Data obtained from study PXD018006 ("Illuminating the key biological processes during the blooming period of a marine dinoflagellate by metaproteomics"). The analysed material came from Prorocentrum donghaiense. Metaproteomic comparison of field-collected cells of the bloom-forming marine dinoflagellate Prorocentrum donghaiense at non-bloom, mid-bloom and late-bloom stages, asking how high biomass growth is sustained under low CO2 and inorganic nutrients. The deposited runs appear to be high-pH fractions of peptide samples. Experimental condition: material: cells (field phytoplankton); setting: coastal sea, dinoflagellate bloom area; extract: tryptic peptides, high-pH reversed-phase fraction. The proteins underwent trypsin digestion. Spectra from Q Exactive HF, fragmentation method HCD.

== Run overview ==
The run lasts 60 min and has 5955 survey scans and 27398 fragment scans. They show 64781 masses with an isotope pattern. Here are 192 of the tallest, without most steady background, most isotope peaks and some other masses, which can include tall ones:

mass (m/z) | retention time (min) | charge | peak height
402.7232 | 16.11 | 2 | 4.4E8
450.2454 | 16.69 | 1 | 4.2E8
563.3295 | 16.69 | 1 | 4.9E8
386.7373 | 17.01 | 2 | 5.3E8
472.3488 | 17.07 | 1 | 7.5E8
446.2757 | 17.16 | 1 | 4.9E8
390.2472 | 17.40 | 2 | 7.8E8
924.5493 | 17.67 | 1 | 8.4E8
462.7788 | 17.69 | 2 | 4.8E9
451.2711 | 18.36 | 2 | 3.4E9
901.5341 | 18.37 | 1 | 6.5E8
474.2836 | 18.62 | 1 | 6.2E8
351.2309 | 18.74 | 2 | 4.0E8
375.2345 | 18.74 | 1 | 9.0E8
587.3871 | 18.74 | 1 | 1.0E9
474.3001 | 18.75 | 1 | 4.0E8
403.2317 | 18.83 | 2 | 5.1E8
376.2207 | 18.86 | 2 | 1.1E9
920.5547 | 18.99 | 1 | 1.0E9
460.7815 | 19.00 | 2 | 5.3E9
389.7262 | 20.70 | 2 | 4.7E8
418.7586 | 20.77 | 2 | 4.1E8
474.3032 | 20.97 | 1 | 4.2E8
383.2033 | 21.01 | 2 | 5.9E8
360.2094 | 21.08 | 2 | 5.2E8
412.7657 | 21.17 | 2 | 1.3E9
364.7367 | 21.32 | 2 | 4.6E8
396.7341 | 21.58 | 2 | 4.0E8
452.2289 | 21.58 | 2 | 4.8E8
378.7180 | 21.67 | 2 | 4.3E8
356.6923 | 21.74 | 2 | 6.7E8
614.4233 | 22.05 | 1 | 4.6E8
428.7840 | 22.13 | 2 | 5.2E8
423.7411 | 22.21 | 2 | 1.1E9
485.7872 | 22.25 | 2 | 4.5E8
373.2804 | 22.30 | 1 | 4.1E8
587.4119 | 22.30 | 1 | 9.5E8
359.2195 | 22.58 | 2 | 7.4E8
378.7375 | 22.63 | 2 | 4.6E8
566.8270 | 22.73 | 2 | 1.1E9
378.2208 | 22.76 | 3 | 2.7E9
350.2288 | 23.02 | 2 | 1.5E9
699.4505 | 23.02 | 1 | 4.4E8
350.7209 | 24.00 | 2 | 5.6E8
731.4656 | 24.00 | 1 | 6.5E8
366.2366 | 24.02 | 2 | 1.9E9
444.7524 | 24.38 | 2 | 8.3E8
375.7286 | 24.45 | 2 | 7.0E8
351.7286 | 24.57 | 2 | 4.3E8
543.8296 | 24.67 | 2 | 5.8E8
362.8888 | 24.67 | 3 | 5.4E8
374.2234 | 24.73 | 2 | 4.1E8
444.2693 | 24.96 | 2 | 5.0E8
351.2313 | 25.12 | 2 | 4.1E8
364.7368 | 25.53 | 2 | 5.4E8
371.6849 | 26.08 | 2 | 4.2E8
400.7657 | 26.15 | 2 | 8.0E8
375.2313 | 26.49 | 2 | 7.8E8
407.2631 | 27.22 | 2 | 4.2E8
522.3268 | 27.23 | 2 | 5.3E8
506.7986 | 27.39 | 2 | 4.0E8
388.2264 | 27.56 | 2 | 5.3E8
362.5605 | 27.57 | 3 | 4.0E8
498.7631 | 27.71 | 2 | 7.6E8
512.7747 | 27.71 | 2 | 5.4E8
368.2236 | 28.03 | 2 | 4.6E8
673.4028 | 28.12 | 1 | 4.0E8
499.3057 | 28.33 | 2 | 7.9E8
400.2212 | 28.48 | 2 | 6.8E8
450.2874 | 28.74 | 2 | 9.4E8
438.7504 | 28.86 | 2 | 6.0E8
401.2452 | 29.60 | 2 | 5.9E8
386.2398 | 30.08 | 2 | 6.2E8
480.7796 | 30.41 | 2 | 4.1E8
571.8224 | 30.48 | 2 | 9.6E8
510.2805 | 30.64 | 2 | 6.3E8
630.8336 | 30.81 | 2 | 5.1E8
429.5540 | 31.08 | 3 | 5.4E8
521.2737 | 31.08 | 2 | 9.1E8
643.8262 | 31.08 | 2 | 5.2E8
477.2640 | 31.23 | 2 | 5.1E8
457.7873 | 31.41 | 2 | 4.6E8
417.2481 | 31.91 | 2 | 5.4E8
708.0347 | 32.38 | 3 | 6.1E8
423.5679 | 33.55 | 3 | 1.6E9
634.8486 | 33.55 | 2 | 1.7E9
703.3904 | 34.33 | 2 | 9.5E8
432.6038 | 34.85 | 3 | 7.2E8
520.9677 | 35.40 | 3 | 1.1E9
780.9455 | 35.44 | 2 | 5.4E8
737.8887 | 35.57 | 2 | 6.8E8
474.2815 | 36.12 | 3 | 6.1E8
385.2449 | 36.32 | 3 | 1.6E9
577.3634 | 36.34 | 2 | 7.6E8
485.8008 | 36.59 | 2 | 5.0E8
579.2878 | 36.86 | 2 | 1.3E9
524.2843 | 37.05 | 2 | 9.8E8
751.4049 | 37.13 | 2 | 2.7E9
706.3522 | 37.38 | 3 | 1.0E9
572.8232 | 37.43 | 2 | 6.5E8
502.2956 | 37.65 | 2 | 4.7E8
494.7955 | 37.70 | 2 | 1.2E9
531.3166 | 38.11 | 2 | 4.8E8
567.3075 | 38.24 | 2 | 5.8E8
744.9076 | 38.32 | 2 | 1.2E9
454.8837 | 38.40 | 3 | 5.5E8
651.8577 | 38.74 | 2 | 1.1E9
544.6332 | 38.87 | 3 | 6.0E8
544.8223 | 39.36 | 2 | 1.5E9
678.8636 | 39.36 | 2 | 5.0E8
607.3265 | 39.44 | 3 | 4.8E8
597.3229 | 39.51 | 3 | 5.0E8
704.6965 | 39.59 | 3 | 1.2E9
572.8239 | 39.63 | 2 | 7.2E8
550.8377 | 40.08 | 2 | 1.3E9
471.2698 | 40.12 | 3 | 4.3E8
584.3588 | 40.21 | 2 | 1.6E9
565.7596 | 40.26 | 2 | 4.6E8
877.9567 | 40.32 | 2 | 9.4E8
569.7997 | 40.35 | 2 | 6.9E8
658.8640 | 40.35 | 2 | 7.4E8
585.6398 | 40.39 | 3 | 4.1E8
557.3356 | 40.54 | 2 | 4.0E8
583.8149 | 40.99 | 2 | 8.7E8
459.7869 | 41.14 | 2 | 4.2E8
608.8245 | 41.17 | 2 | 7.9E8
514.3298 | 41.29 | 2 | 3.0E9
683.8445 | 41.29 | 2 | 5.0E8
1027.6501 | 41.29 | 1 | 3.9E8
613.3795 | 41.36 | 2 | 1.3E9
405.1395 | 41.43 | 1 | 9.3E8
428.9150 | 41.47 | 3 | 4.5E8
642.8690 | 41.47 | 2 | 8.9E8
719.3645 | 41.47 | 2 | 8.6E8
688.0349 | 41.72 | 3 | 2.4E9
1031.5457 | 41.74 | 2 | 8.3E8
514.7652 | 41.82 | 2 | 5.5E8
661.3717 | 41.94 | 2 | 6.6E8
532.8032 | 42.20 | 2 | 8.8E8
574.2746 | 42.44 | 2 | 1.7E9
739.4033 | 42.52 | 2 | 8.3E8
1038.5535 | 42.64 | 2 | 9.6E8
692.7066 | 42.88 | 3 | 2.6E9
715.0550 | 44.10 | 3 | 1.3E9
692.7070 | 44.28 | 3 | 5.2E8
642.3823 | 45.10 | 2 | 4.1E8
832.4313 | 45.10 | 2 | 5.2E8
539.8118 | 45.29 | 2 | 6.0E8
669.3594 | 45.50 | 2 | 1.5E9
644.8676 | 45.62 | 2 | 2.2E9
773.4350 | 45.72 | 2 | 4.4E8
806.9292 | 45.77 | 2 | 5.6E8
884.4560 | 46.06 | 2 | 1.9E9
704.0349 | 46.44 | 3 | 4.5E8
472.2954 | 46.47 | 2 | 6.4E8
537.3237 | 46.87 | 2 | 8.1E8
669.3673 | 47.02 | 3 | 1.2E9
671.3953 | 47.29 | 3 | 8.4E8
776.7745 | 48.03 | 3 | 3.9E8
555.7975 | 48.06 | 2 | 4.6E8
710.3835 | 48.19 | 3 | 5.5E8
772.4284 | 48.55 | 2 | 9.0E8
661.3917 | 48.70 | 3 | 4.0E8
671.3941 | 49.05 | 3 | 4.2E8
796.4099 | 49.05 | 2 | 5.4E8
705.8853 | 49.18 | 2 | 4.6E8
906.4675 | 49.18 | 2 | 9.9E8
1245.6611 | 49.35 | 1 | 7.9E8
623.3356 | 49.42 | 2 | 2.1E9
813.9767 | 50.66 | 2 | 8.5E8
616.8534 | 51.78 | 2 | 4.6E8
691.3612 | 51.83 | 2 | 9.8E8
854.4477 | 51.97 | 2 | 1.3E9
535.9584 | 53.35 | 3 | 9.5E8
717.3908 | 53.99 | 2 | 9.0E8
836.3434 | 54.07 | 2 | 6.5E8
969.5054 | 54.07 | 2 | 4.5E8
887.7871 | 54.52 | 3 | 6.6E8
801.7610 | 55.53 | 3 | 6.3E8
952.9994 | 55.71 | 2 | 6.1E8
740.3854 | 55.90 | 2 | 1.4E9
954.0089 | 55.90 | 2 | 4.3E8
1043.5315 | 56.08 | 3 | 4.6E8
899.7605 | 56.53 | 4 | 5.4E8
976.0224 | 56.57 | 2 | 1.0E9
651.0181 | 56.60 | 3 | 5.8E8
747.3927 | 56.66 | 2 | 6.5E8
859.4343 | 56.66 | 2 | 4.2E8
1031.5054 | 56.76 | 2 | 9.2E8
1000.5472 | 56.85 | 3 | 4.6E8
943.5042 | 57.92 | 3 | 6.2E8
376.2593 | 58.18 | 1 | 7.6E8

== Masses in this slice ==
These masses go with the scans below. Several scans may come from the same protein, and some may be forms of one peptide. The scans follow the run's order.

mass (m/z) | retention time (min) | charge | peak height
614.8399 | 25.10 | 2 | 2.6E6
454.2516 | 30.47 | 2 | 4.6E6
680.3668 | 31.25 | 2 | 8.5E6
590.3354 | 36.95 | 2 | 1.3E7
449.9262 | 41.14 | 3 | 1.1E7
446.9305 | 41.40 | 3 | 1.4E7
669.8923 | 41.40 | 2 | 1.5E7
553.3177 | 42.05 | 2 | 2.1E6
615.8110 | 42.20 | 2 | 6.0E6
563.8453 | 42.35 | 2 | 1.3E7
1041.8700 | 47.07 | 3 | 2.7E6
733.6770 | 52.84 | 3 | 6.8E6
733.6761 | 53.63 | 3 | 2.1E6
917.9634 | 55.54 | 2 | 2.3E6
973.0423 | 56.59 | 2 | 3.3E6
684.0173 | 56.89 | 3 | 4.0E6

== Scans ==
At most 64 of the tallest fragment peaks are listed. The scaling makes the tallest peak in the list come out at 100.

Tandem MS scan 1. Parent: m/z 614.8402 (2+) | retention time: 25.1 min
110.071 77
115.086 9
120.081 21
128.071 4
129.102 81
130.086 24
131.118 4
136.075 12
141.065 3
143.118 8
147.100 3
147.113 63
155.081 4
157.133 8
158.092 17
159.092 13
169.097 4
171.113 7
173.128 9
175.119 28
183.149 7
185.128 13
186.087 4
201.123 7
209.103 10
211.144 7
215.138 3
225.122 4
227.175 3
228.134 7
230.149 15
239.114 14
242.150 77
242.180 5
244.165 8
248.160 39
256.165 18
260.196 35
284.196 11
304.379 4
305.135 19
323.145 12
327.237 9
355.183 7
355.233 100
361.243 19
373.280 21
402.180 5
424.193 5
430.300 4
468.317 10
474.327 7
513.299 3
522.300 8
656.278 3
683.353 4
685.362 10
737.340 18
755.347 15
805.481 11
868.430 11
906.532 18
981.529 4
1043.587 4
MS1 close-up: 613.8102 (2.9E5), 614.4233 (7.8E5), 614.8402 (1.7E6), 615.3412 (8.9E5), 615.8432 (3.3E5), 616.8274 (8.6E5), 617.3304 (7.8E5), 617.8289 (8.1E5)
Assigned peaks:
y1 +K	147.113
y2 +T	248.160
y3 +L	361.243
y4 +I	474.327
y7 +MTV	805.481
y8 +T	906.532
y9 +H	1043.587
y9^2	522.300
b2 +NA	186.087
b3 +H	323.145
b4 +T	424.193
b6 +MT	656.278
b7 +V	755.347
b8 +I	868.430
y1-18	129.102
y1-17	130.086
y2-18	230.149
b3-18	305.135
b7-18	737.340
a2	158.092
immonium H	110.071
Proposed peptide: NAHTMTVILTK
ID confidence: 99%
Not ruled out: nothing close
Source protein: BTB domain-containing protein (PCOR1329_LOCUS60254, A0ABN9VQB9, Prorocentrum cordatum)

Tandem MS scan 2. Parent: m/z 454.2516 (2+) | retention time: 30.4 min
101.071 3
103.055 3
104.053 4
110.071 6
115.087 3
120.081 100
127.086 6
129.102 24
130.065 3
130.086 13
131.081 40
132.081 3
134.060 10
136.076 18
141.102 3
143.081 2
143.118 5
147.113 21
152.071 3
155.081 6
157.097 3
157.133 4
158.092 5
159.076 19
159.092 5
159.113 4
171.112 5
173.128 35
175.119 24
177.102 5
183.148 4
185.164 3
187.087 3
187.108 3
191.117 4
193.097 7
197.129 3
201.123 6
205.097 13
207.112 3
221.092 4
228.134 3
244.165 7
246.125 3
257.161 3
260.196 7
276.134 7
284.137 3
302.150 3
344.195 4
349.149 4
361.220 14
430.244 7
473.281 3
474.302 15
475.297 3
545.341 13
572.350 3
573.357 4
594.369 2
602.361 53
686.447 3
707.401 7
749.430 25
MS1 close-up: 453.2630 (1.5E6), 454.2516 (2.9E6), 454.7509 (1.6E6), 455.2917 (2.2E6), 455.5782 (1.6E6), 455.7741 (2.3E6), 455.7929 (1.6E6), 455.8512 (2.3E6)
Assigned peaks:
y1 +R	175.119
y3 +SV	361.220
y4 +I	474.302
y5 +A	545.341
y6 +G	602.361
y7 +F	749.430
b2 +SA	159.076
y1-17	158.092
y2-17	257.161
y3-17	344.195
a2	131.081
int SV-28	159.113
int IS-28	173.128
int FG-28	177.102
int SV	187.108
int IS	201.123
int FG	205.097
int AFG	276.134
immonium F	120.081
Proposed peptide: SAFGAISVR
ID confidence: 95%
Not ruled out: nothing close
Source protein: Protein xylosyltransferase (PCOR1329_LOCUS63946, A0ABN9W6N9, Prorocentrum cordatum)

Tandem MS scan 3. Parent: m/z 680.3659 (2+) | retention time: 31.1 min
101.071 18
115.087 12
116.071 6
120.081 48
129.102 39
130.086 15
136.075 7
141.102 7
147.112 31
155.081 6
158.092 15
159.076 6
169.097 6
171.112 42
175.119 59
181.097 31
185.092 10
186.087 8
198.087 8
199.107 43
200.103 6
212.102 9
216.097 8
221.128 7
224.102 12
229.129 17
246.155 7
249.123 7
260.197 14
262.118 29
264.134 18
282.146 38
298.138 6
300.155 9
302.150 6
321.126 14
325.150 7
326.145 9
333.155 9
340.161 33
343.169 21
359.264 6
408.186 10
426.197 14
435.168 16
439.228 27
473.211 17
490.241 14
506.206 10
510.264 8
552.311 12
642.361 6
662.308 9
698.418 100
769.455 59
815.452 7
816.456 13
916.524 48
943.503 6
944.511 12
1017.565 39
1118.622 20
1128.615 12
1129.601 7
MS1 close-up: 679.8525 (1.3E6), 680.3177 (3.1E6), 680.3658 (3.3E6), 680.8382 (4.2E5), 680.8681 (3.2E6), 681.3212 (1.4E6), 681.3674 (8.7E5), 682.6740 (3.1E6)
Assigned peaks:
y1 +K	147.112
y2 +I	260.197
y3 +V	359.264
y6 +PNQ	698.418
y7 +A	769.455
y8 +F	916.524
y9 +T	1017.565
y10 +T	1118.622
b7	662.308
y1-18	129.102
y1-17	130.086
b3-18	224.102
b4-18	325.150
b5-18	426.197
a2	101.071
int PNQ	340.161
int PNQV	439.228
int PNQVI	552.311
immonium F	120.081
Proposed peptide: GAP(ox)TTFAPNQVIK
ID confidence: 70%
Not ruled out: nothing close
Source protein: peptidylprolyl isomerase (PCOR1329_LOCUS60038, A0ABN9VSE2, Prorocentrum cordatum), if the peptide is right

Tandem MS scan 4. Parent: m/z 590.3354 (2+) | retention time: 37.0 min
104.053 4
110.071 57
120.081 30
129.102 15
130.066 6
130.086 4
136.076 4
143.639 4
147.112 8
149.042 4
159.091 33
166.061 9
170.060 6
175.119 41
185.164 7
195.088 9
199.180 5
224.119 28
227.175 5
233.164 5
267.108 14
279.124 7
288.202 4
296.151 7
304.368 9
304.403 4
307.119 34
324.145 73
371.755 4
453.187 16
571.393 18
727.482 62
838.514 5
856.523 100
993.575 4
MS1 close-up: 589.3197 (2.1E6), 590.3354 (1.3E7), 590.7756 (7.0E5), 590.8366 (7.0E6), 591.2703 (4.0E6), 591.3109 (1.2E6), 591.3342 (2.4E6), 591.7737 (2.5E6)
Assigned peaks: nothing assigned
Proposed peptide: not identified

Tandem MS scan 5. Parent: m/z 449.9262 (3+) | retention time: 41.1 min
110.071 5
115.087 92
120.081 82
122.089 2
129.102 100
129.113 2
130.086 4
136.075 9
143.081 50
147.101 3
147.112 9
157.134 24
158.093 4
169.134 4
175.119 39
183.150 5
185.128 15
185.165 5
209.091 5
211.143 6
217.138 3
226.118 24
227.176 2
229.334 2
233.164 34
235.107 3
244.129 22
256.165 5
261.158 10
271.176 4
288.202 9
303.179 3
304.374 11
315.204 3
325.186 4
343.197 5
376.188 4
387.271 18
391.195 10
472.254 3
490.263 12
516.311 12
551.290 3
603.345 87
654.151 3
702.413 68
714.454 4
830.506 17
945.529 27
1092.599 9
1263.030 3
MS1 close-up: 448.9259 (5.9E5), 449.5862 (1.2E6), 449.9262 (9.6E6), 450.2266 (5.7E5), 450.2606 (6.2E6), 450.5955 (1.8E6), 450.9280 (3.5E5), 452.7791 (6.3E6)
Assigned peaks:
y1 +R	175.119
y2 +L	288.202
y3 +V	387.271
y4 +E	516.311
y5 +S	603.345
y6 +V	702.413
y7 +K	830.506
y8 +D	945.529
y9 +F	1092.599
b2 +AA	143.081
b3 +L	256.165
y1-17	158.093
y2-17	271.176
y6-17^2	343.197
a2	115.087
int AL-28	157.134
int AL	185.128
int LF-28	233.164
int DK	244.129
int LF	261.158
int KVS	315.204
int LFD	376.188
int FDK	391.195
int FDKV	490.263
immonium F	120.081
immonium R	129.113
Proposed peptide: AALFDKVSEVLR
ID confidence: 99%
Not ruled out: nothing close
Source protein: DRBM domain-containing protein (PCOR1329_LOCUS36475, A0ABN9T7X4, Prorocentrum cordatum)

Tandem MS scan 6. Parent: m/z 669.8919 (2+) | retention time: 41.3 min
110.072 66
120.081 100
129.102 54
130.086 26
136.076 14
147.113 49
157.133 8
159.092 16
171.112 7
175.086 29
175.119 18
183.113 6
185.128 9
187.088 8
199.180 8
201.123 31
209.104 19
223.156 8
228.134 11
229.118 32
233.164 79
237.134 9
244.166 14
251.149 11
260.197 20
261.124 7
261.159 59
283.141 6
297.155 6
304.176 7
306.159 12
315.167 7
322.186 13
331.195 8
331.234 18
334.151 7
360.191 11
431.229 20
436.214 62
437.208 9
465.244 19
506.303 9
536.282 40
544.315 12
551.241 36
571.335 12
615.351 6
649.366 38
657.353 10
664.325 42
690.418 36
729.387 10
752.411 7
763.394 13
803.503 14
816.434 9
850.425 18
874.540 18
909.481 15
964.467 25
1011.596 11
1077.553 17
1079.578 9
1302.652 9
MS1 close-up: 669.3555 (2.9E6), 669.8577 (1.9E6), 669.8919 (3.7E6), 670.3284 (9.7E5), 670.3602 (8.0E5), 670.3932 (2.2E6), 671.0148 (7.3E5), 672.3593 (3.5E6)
Assigned peaks:
y1 +K	147.113
y2 +I	260.197
y3 +A	331.234
y6 +PYV	690.418
y7 +I	803.503
y8 +A	874.540
y9 +H	1011.596
y9^2	506.303
b2 +DL	229.118
b4 +VH	465.244
b5 +A	536.282
b6 +I	649.366
b8 +PY	909.481
b10 +VA	1079.578
y1-18	129.102
y1-17	130.086
a2	201.123
int HAI	322.186
int PYV	360.191
int PYVA	431.229
int PYVAI	544.315
immonium H	110.072
immonium Y	136.076
Proposed peptide: DLVHAIPYVAIK
ID confidence: 99%
Not ruled out: nothing close
Source protein: Aconitase/3-isopropylmalate dehydratase large subunit alpha/beta/alpha domain-containing protein (PCOR1329_LOCUS37197, A0ABN9TAE3, Prorocentrum cordatum)

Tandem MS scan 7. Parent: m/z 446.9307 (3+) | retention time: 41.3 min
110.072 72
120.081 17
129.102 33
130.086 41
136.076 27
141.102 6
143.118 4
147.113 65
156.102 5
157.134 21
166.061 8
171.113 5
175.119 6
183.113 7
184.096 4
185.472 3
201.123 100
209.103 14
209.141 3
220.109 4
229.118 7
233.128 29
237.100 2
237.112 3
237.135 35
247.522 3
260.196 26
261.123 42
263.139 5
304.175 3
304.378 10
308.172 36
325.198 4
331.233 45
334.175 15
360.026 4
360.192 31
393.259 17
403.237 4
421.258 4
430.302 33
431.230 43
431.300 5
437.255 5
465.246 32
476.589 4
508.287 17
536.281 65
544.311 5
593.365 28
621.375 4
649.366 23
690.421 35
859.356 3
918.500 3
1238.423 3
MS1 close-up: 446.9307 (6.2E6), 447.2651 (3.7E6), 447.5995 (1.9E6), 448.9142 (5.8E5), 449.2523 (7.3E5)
The same neutral mass as scan 6, in a different charge state and at about the same time. Shared peaks include that scan's b2, b4, b5, b6, y1, y2, y3 and y6.
Assigned peaks:
y1 +K	147.113
y2 +I	260.196
y3 +A	331.233
y4 +V	430.302
y5 +Y	593.365
y6 +P	690.421
b2 +DL	229.118
b4 +VH	465.246
b4^2	233.128
b5 +A	536.281
b6 +I	649.366
y1-18	129.102
y1-17	130.086
a2	201.123
a5	508.287
a6	621.375
int VA-28	143.118
int VA	171.113
int HA	209.103
int VH-28	209.141
int VH	237.135
int PY	261.123
int YV	263.139
int VHA	308.172
int YVA	334.175
int PYV	360.192
int LVHA	421.258
int PYVA	431.230
int PYVAI	544.311
immonium H	110.072
immonium Y	136.076
Proposed peptide: DLVHAIPYVAIK
ID confidence: 99%
Not ruled out: nothing close
Source protein: Aconitase/3-isopropylmalate dehydratase large subunit alpha/beta/alpha domain-containing protein (PCOR1329_LOCUS37197, A0ABN9TAE3, Prorocentrum cordatum)

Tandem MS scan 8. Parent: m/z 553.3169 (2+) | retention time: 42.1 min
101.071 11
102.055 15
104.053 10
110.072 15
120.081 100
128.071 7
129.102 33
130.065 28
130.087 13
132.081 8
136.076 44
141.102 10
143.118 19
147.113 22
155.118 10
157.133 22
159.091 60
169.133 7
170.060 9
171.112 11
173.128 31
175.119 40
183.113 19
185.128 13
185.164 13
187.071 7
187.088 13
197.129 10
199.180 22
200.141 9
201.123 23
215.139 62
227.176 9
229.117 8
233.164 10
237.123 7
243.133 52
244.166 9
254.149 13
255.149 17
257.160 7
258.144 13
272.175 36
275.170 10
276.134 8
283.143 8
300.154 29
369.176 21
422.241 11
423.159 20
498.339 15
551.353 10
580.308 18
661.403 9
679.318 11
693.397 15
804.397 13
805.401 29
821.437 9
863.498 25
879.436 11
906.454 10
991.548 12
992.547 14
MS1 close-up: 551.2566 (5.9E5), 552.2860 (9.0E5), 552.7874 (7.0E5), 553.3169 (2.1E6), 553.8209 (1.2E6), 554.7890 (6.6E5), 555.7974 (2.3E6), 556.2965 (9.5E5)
Assigned peaks:
y1 +K	147.113
y2 +Q	275.170
y3 +F	422.241
y5 +SA	580.308
y6 +I	693.397
y8 +GL	863.498
y9 +E	992.547
b2 +IE	243.133
b3 +G	300.154
y1-18	129.102
y1-17	130.087
y2-18	257.160
y2-17	258.144
a2	215.139
immonium Q	101.071
immonium E	102.055
immonium F	120.081
Proposed peptide: IEGLISAFQK
ID confidence: 99%
Not ruled out: nothing close
Source protein: Coatomer subunit delta (PCOR1329_LOCUS25487, A0ABN9S0V0, Prorocentrum cordatum)

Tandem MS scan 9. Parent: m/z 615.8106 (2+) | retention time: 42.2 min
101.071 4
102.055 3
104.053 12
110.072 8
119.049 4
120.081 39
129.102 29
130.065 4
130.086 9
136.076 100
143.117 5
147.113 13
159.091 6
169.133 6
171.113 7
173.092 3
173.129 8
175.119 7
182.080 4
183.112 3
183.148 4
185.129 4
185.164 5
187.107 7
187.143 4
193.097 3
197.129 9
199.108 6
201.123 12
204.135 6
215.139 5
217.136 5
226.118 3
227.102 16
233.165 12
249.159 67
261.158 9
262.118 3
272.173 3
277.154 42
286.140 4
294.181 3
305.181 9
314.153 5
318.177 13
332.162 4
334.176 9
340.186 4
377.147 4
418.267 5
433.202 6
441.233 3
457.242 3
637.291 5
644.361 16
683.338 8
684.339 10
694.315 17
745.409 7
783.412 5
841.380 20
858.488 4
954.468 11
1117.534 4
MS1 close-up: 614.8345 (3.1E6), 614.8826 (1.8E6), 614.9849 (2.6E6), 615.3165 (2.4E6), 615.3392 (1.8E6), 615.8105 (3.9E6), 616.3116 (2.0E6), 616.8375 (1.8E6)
Assigned peaks:
y1 +K	147.113
y2 +N	261.158
y3 +G	318.177
y4 +D	433.202
y6 +GF	637.291
y7 +G	694.315
y8 +F	841.380
y9 +I	954.468
y10 +Y	1117.534
b2 +IY	277.154
y1-18	129.102
y1-17	130.086
a2	249.159
int FGG	262.118
int GGFD	377.147
immonium F	120.081
immonium Y	136.076
Proposed peptide: IYIFGGFDGNK
ID confidence: 99%
Not ruled out: nothing close
Source protein: BTB domain-containing protein (PCOR1329_LOCUS60254, A0ABN9VQB9, Prorocentrum cordatum)

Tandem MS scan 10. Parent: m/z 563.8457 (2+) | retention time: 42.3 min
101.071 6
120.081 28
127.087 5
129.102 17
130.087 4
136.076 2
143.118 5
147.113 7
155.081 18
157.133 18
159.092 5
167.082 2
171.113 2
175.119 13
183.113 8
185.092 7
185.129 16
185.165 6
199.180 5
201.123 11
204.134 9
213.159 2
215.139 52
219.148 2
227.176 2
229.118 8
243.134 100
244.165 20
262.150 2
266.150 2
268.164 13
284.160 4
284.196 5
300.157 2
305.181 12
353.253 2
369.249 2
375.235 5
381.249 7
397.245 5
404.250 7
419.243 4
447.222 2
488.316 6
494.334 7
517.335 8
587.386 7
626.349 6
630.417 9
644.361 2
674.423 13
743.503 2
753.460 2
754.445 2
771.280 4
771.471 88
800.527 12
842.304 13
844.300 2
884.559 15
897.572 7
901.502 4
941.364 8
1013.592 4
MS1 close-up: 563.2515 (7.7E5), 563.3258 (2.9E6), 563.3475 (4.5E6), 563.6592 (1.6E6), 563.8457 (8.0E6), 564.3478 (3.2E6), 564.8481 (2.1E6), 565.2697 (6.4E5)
Assigned peaks:
y1 +R	175.119
y2 +S	262.150
y3 +I	375.235
y4 +L	488.316
y5 +V	587.386
y6 +S	674.423
y7 +P	771.471
y8 +I	884.559
y9 +E	1013.592
b2 +IE	243.134
y7-18	753.460
y7-17	754.445
a2	215.139
int PS-18	167.082
int IS-18	183.113
int PS	185.092
int VL-28	185.165
int LI-28	199.180
int IS	201.123
int VL	213.159
int LI	227.176
int PSV-18	266.150
int PSV	284.160
int IPSV	397.245
Proposed peptide: IEIPSVLISR
ID confidence: 99%
Not ruled out: nothing close
Source protein: PA domain-containing protein (PCOR1329_LOCUS44425, A0ABN9U517, Prorocentrum cordatum)

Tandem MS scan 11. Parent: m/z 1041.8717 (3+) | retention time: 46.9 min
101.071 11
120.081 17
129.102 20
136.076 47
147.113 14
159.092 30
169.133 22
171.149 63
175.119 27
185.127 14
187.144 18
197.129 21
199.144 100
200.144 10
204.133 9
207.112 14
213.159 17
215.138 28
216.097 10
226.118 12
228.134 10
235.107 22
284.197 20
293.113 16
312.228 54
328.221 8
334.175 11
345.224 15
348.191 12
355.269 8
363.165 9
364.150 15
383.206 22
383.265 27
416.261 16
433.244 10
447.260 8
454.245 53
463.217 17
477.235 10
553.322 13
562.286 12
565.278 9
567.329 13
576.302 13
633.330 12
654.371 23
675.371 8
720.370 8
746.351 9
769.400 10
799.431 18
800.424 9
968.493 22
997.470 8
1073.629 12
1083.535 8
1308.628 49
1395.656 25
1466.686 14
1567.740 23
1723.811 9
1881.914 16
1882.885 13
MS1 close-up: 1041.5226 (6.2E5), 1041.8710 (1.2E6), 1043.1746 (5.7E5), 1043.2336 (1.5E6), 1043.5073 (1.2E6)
Assigned peaks:
y1 +R	175.119
y3 +GI	345.224
y4 +A	416.261
y5 +H	553.322
y6 +T	654.371
y7 +D	769.400
y9 +AQ	968.493
y10 +D	1083.535
y12 +PQ	1308.628
y13 +S	1395.656
y14 +A	1466.686
y15 +T	1567.740
y17 +GV	1723.811
y19 +GT	1881.914
b2 +VV	199.144
b3 +I	312.228
b4 +A	383.265
b6 +YE	675.371
a2	171.149
a4	355.269
int PV-28	169.133
int IA	185.127
int PV	197.129
int AY-28	207.112
int VI	213.159
int GTG	216.097
int PQ	226.118
int AY	235.107
int VIA	284.197
int YE	293.113
int IAY	348.191
int AYE	364.150
int PVW	383.206
int VIAY	447.260
int PVWA	454.245
int IAYE	477.235
int PVWAI	567.329
immonium Q	101.071
immonium Y	136.076
immonium W	159.092
Proposed peptide: VVIAYEPVWAIGTGVTASPQDAQDTHAGIR at M+1
ID confidence: 99%
Not ruled out: nothing close
Source protein: Triosephosphate isomerase (PCOR1329_LOCUS47733, A0ABN9UF40, Prorocentrum cordatum)

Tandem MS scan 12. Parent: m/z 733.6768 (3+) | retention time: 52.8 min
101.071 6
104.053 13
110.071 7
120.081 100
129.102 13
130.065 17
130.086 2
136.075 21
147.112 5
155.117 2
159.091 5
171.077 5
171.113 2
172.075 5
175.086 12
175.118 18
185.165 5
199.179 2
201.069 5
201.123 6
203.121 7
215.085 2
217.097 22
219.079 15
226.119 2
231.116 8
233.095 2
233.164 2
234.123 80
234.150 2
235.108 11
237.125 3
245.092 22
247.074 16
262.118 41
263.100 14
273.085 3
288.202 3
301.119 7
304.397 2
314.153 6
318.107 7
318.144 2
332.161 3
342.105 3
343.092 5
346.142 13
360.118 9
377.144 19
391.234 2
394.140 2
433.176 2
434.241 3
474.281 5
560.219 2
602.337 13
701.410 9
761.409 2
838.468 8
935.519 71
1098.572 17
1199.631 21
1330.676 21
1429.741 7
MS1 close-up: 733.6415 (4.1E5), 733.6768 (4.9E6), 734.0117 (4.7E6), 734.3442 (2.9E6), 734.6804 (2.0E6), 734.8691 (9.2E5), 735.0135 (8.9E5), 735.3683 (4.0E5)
Assigned peaks:
y1 +R	175.118
y2 +L	288.202
y3 +W	474.281
y4 +Q	602.337
y5 +V	701.410
y6 +H	838.468
y7 +P	935.519
y8 +Y	1098.572
y9 +T	1199.631
y10 +M	1330.676
y11 +V	1429.741
b2 +NF	262.118
b3 +D	377.144
b2-17	245.092
b3-17	360.118
a2	234.123
int MV-28	203.121
int MT-18	215.085
int N(deam)M-28	219.079
int MV	231.116
int MT	233.095
int FD-28	235.108
int N(deam)M	247.074
int FD	263.100
int VMT-18	314.153
int VMT	332.161
int N(deam)MV	346.142
int FN(deam)M	394.140
int PHVQWL	761.409
immonium Q	101.071
immonium M	104.053
immonium H	110.071
immonium F	120.081
immonium Y	136.075
immonium W	159.091
Proposed peptide: NFDFN(deam)MVMTYPHVQWLR
ID confidence: 85%
Not ruled out: NFDFNMVMTYPHVQWLR at M+1 - 5%
Source protein: Rieske domain-containing protein (PCOR1329_LOCUS5111, A0ABN9PUA5, Prorocentrum cordatum)

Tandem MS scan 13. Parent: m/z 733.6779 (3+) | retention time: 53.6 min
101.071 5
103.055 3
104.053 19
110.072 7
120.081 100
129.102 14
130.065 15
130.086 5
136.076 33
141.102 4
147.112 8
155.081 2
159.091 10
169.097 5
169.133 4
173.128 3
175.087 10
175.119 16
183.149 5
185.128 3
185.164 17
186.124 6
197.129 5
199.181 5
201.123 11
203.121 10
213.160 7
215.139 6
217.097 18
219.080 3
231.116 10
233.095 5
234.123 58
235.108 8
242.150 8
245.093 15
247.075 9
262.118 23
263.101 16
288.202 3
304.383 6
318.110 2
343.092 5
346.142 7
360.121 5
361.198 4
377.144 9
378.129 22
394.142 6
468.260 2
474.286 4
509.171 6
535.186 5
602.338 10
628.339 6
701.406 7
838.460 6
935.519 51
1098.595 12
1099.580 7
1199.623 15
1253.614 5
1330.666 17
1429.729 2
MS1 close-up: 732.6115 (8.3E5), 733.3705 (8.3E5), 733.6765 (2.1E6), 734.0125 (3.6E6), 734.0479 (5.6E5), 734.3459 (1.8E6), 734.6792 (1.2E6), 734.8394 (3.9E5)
The same precursor as scan 12. Shared peaks include that scan's y4, y5, y6, y7, y8, y9, y10 and y11.
Assigned peaks:
y1 +R	175.119
y2 +L	288.202
y3 +W	474.286
y4 +Q	602.338
y5 +V	701.406
y6 +H	838.460
y7 +P	935.519
y7^2	468.260
y8 +Y	1098.595
y9 +T	1199.623
y10 +M	1330.666
y11 +V	1429.729
b2 +NF	262.118
b3 +D	377.144
b2-17	245.093
b3-17	360.121
a2	234.123
int MV-28	203.121
int N(deam)M-28	219.080
int MV	231.116
int MT	233.095
int FD-28	235.108
int N(deam)M	247.075
int FD	263.101
int N(deam)MV	346.142
int DFN(deam)	378.129
int FN(deam)M	394.142
int DFN(deam)M	509.171
immonium Q	101.071
immonium M	104.053
immonium H	110.072
immonium F	120.081
immonium Y	136.076
immonium W	159.091
Proposed peptide: NFDFN(deam)MVMTYPHVQWLR
ID confidence: 65%
Not ruled out: N(deam)FDFNMVMTYPHVQWLR - 15%; NFDFNMVMTYPHVQWLR at M+1 - 10%
Source protein: Rieske domain-containing protein (PCOR1329_LOCUS5111, A0ABN9PUA5, Prorocentrum cordatum)

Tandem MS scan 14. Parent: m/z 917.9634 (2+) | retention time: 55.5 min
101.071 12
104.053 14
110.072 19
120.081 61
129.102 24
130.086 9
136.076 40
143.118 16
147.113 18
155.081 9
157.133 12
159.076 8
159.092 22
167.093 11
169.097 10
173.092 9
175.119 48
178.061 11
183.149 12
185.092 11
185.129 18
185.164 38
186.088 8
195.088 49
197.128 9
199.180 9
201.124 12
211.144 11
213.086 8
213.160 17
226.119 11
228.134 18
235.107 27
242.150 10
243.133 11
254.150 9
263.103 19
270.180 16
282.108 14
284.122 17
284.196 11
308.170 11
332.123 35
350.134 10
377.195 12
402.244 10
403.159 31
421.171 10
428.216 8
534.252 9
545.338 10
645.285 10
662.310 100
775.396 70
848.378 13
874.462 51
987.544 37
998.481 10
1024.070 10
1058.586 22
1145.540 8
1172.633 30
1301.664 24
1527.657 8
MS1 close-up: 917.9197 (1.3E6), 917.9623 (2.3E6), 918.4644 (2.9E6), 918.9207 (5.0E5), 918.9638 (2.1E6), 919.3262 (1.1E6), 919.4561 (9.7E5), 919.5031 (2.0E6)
Assigned peaks:
y1 +R	175.119
y3 +AM	377.195
y6 +PGM	662.310
y7 +L	775.396
y8 +V	874.462
y9 +L	987.544
y10 +A	1058.586
y11 +N	1172.633
y12 +E	1301.664
b2 +DF	263.103
b3 +S	350.134
b4 +A	421.171
b5 +L	534.252
b8 +ENA	848.378
b3-18	332.123
b4-18	403.159
b6-18	645.285
a2	235.107
int PG	155.081
int AL-28	157.133
int SA	159.076
int LP-28	183.149
int AL	185.129
int LV-28	185.164
int NA	186.088
int LP	211.144
int LV	213.160
int LE	243.133
int ALV	284.196
int ALEN	428.216
immonium M	104.053
immonium F	120.081
Proposed peptide: DFSALENALVLPGMAMR
ID confidence: 99%
Not ruled out: nothing close
Source protein: D-isomer specific 2-hydroxyacid dehydrogenase NAD-binding domain-containing protein (PCOR1329_LOCUS56691, A0ABN9VF31, Prorocentrum cordatum)

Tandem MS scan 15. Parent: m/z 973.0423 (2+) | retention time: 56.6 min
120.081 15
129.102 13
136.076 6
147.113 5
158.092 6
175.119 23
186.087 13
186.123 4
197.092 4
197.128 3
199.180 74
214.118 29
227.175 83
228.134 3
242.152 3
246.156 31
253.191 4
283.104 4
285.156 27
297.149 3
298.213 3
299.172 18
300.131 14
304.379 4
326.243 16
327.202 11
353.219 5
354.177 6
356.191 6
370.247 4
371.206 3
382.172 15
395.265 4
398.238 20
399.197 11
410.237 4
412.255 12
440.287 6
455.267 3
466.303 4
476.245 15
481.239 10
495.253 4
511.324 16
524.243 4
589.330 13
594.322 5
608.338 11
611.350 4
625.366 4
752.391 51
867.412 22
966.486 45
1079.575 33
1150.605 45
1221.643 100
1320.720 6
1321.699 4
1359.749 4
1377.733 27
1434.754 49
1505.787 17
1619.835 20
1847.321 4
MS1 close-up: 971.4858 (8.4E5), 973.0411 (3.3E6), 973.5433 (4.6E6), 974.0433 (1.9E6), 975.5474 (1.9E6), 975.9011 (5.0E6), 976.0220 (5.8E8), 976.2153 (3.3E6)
Assigned peaks:
y1 +R	175.119
y2 +A	246.156
y4 +TE	476.245
y5 +I	589.330
y6 +Y	752.391
y7 +D	867.412
y8 +V	966.486
y9 +I	1079.575
y10 +A	1150.605
y11 +A	1221.643
y12 +V	1320.720
y13 +G	1377.733
y14 +G	1434.754
y15 +A	1505.787
y16 +N	1619.835
b2 +LI	227.175
b3 +V	326.243
b4 +N	440.287
b5 +A	511.324
b7 +GG	625.366
y1-17	158.092
b7-17	608.338
a2	199.180
int NA	186.087
int VN-28	186.123
int VN	214.118
int GVA	228.134
int VAA	242.152
int VNA	285.156
int GVAA	299.172
int NAGG	300.131
int IVN	327.202
int IVNA	398.238
immonium Y	136.076
Proposed peptide: LIVNAGGVAAIVDYITEAR
ID confidence: 99%
Not ruled out: nothing close
Source protein: Uncharacterized protein (PCOR1329_LOCUS41744, A0ABN9TRW0, Prorocentrum cordatum)

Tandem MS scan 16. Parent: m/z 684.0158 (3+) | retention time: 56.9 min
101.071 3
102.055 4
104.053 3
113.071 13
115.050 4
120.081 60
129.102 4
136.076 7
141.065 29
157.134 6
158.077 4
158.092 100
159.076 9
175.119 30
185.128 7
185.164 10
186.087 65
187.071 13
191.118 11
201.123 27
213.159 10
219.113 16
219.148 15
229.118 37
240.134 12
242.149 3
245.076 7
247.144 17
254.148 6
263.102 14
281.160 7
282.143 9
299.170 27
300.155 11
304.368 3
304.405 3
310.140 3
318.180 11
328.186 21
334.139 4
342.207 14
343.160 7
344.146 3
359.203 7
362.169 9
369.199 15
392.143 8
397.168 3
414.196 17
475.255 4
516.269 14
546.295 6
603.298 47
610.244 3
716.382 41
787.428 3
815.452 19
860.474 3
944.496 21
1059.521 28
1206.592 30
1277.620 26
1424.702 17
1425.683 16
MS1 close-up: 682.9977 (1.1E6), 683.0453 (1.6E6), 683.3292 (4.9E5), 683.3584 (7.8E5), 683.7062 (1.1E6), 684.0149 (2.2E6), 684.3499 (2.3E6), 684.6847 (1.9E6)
Assigned peaks:
y1 +R	175.119
y3 +GH	369.199
y4 +F	516.269
y5 +S	603.298
y6 +I	716.382
y7 +V	815.452
y8 +E	944.496
y9 +D	1059.521
y10 +F	1206.592
y11 +A	1277.620
y12 +F	1424.702
b2 +NA	186.087
b3 +L	299.170
b4 +D	414.196
b3-18	281.160
b3-17	282.143
b4-17	397.168
a2	158.092
int AL-28	157.134
int AL	185.128
int IV-28	185.164
int FA-28	191.118
int IS	201.123
int IV	213.159
int FA	219.113
int VF-28	219.148
int LD	229.118
int DE	245.076
int VF	247.144
int FD	263.102
int ALD	300.155
int VFA	318.180
int DIV	328.186
int AFD	334.139
int DEV	344.146
int FDE	392.143
int DIVF	475.255
immonium E	102.055
immonium F	120.081
Proposed peptide: NALDIVFAFDEVISFGHR
ID confidence: 99%
Not ruled out: nothing close
Source protein: Coatomer subunit delta (PCOR1329_LOCUS25487, A0ABN9S0V0, Prorocentrum cordatum)

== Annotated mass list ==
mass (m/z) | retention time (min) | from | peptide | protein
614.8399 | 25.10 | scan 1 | NAHTMTVILTK | BTB domain-containing protein (A0ABN9VQB9)
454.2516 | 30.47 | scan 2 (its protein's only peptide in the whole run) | SAFGAISVR | Protein xylosyltransferase (A0ABN9W6N9) (rests on one peptide)
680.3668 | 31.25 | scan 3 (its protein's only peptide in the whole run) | GAP(ox)TTFAPNQVIK (uncertain) | peptidylprolyl isomerase (A0ABN9VSE2), if the peptide is right (rests on one peptide)
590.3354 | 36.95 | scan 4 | not assigned | -
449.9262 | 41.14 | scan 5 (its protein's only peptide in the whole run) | AALFDKVSEVLR | DRBM domain-containing protein (A0ABN9T7X4) (rests on one peptide)
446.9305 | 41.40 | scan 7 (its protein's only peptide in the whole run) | DLVHAIPYVAIK | Aconitase/3-isopropylmalate dehydratase large subunit alpha/beta/alpha domain-containing protein (A0ABN9TAE3) (rests on one peptide)
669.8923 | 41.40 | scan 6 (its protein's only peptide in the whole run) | DLVHAIPYVAIK | Aconitase/3-isopropylmalate dehydratase large subunit alpha/beta/alpha domain-containing protein (A0ABN9TAE3) (rests on one peptide)
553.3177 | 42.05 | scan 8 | IEGLISAFQK | Coatomer subunit delta (A0ABN9S0V0)
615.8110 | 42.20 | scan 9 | IYIFGGFDGNK | BTB domain-containing protein (A0ABN9VQB9)
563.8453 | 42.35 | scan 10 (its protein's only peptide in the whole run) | IEIPSVLISR | PA domain-containing protein (A0ABN9U517) (rests on one peptide)
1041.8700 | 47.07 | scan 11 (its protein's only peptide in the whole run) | VVIAYEPVWAIGTGVTASPQDAQDTHAGIR at M+1 | Triosephosphate isomerase (A0ABN9UF40) (rests on one peptide)
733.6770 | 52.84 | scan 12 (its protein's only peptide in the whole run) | NFDFN(deam)MVMTYPHVQWLR | Rieske domain-containing protein (A0ABN9PUA5) (rests on one peptide)
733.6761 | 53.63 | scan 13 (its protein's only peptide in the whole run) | NFDFN(deam)MVMTYPHVQWLR (modification uncertain) | Rieske domain-containing protein (A0ABN9PUA5) (rests on one peptide)
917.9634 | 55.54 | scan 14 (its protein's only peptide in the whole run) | DFSALENALVLPGMAMR | D-isomer specific 2-hydroxyacid dehydrogenase NAD-binding domain-containing protein (A0ABN9VF31) (rests on one peptide)
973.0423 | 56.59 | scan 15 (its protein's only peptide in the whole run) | LIVNAGGVAAIVDYITEAR | Uncharacterized protein (A0ABN9TRW0) (rests on one peptide)
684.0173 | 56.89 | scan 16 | NALDIVFAFDEVISFGHR | Coatomer subunit delta (A0ABN9S0V0)

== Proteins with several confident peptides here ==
- Scans 1 and 9: 2 peptides of BTB domain-containing protein (PCOR1329_LOCUS60254, A0ABN9VQB9, Prorocentrum cordatum). These scans cover residues 178-188 and 293-303 of its 539 residues.
- Scans 8 and 16: 2 peptides of Coatomer subunit delta (PCOR1329_LOCUS25487, A0ABN9S0V0, Prorocentrum cordatum). These scans cover residues 28-37 and 105-122 of its 525 residues.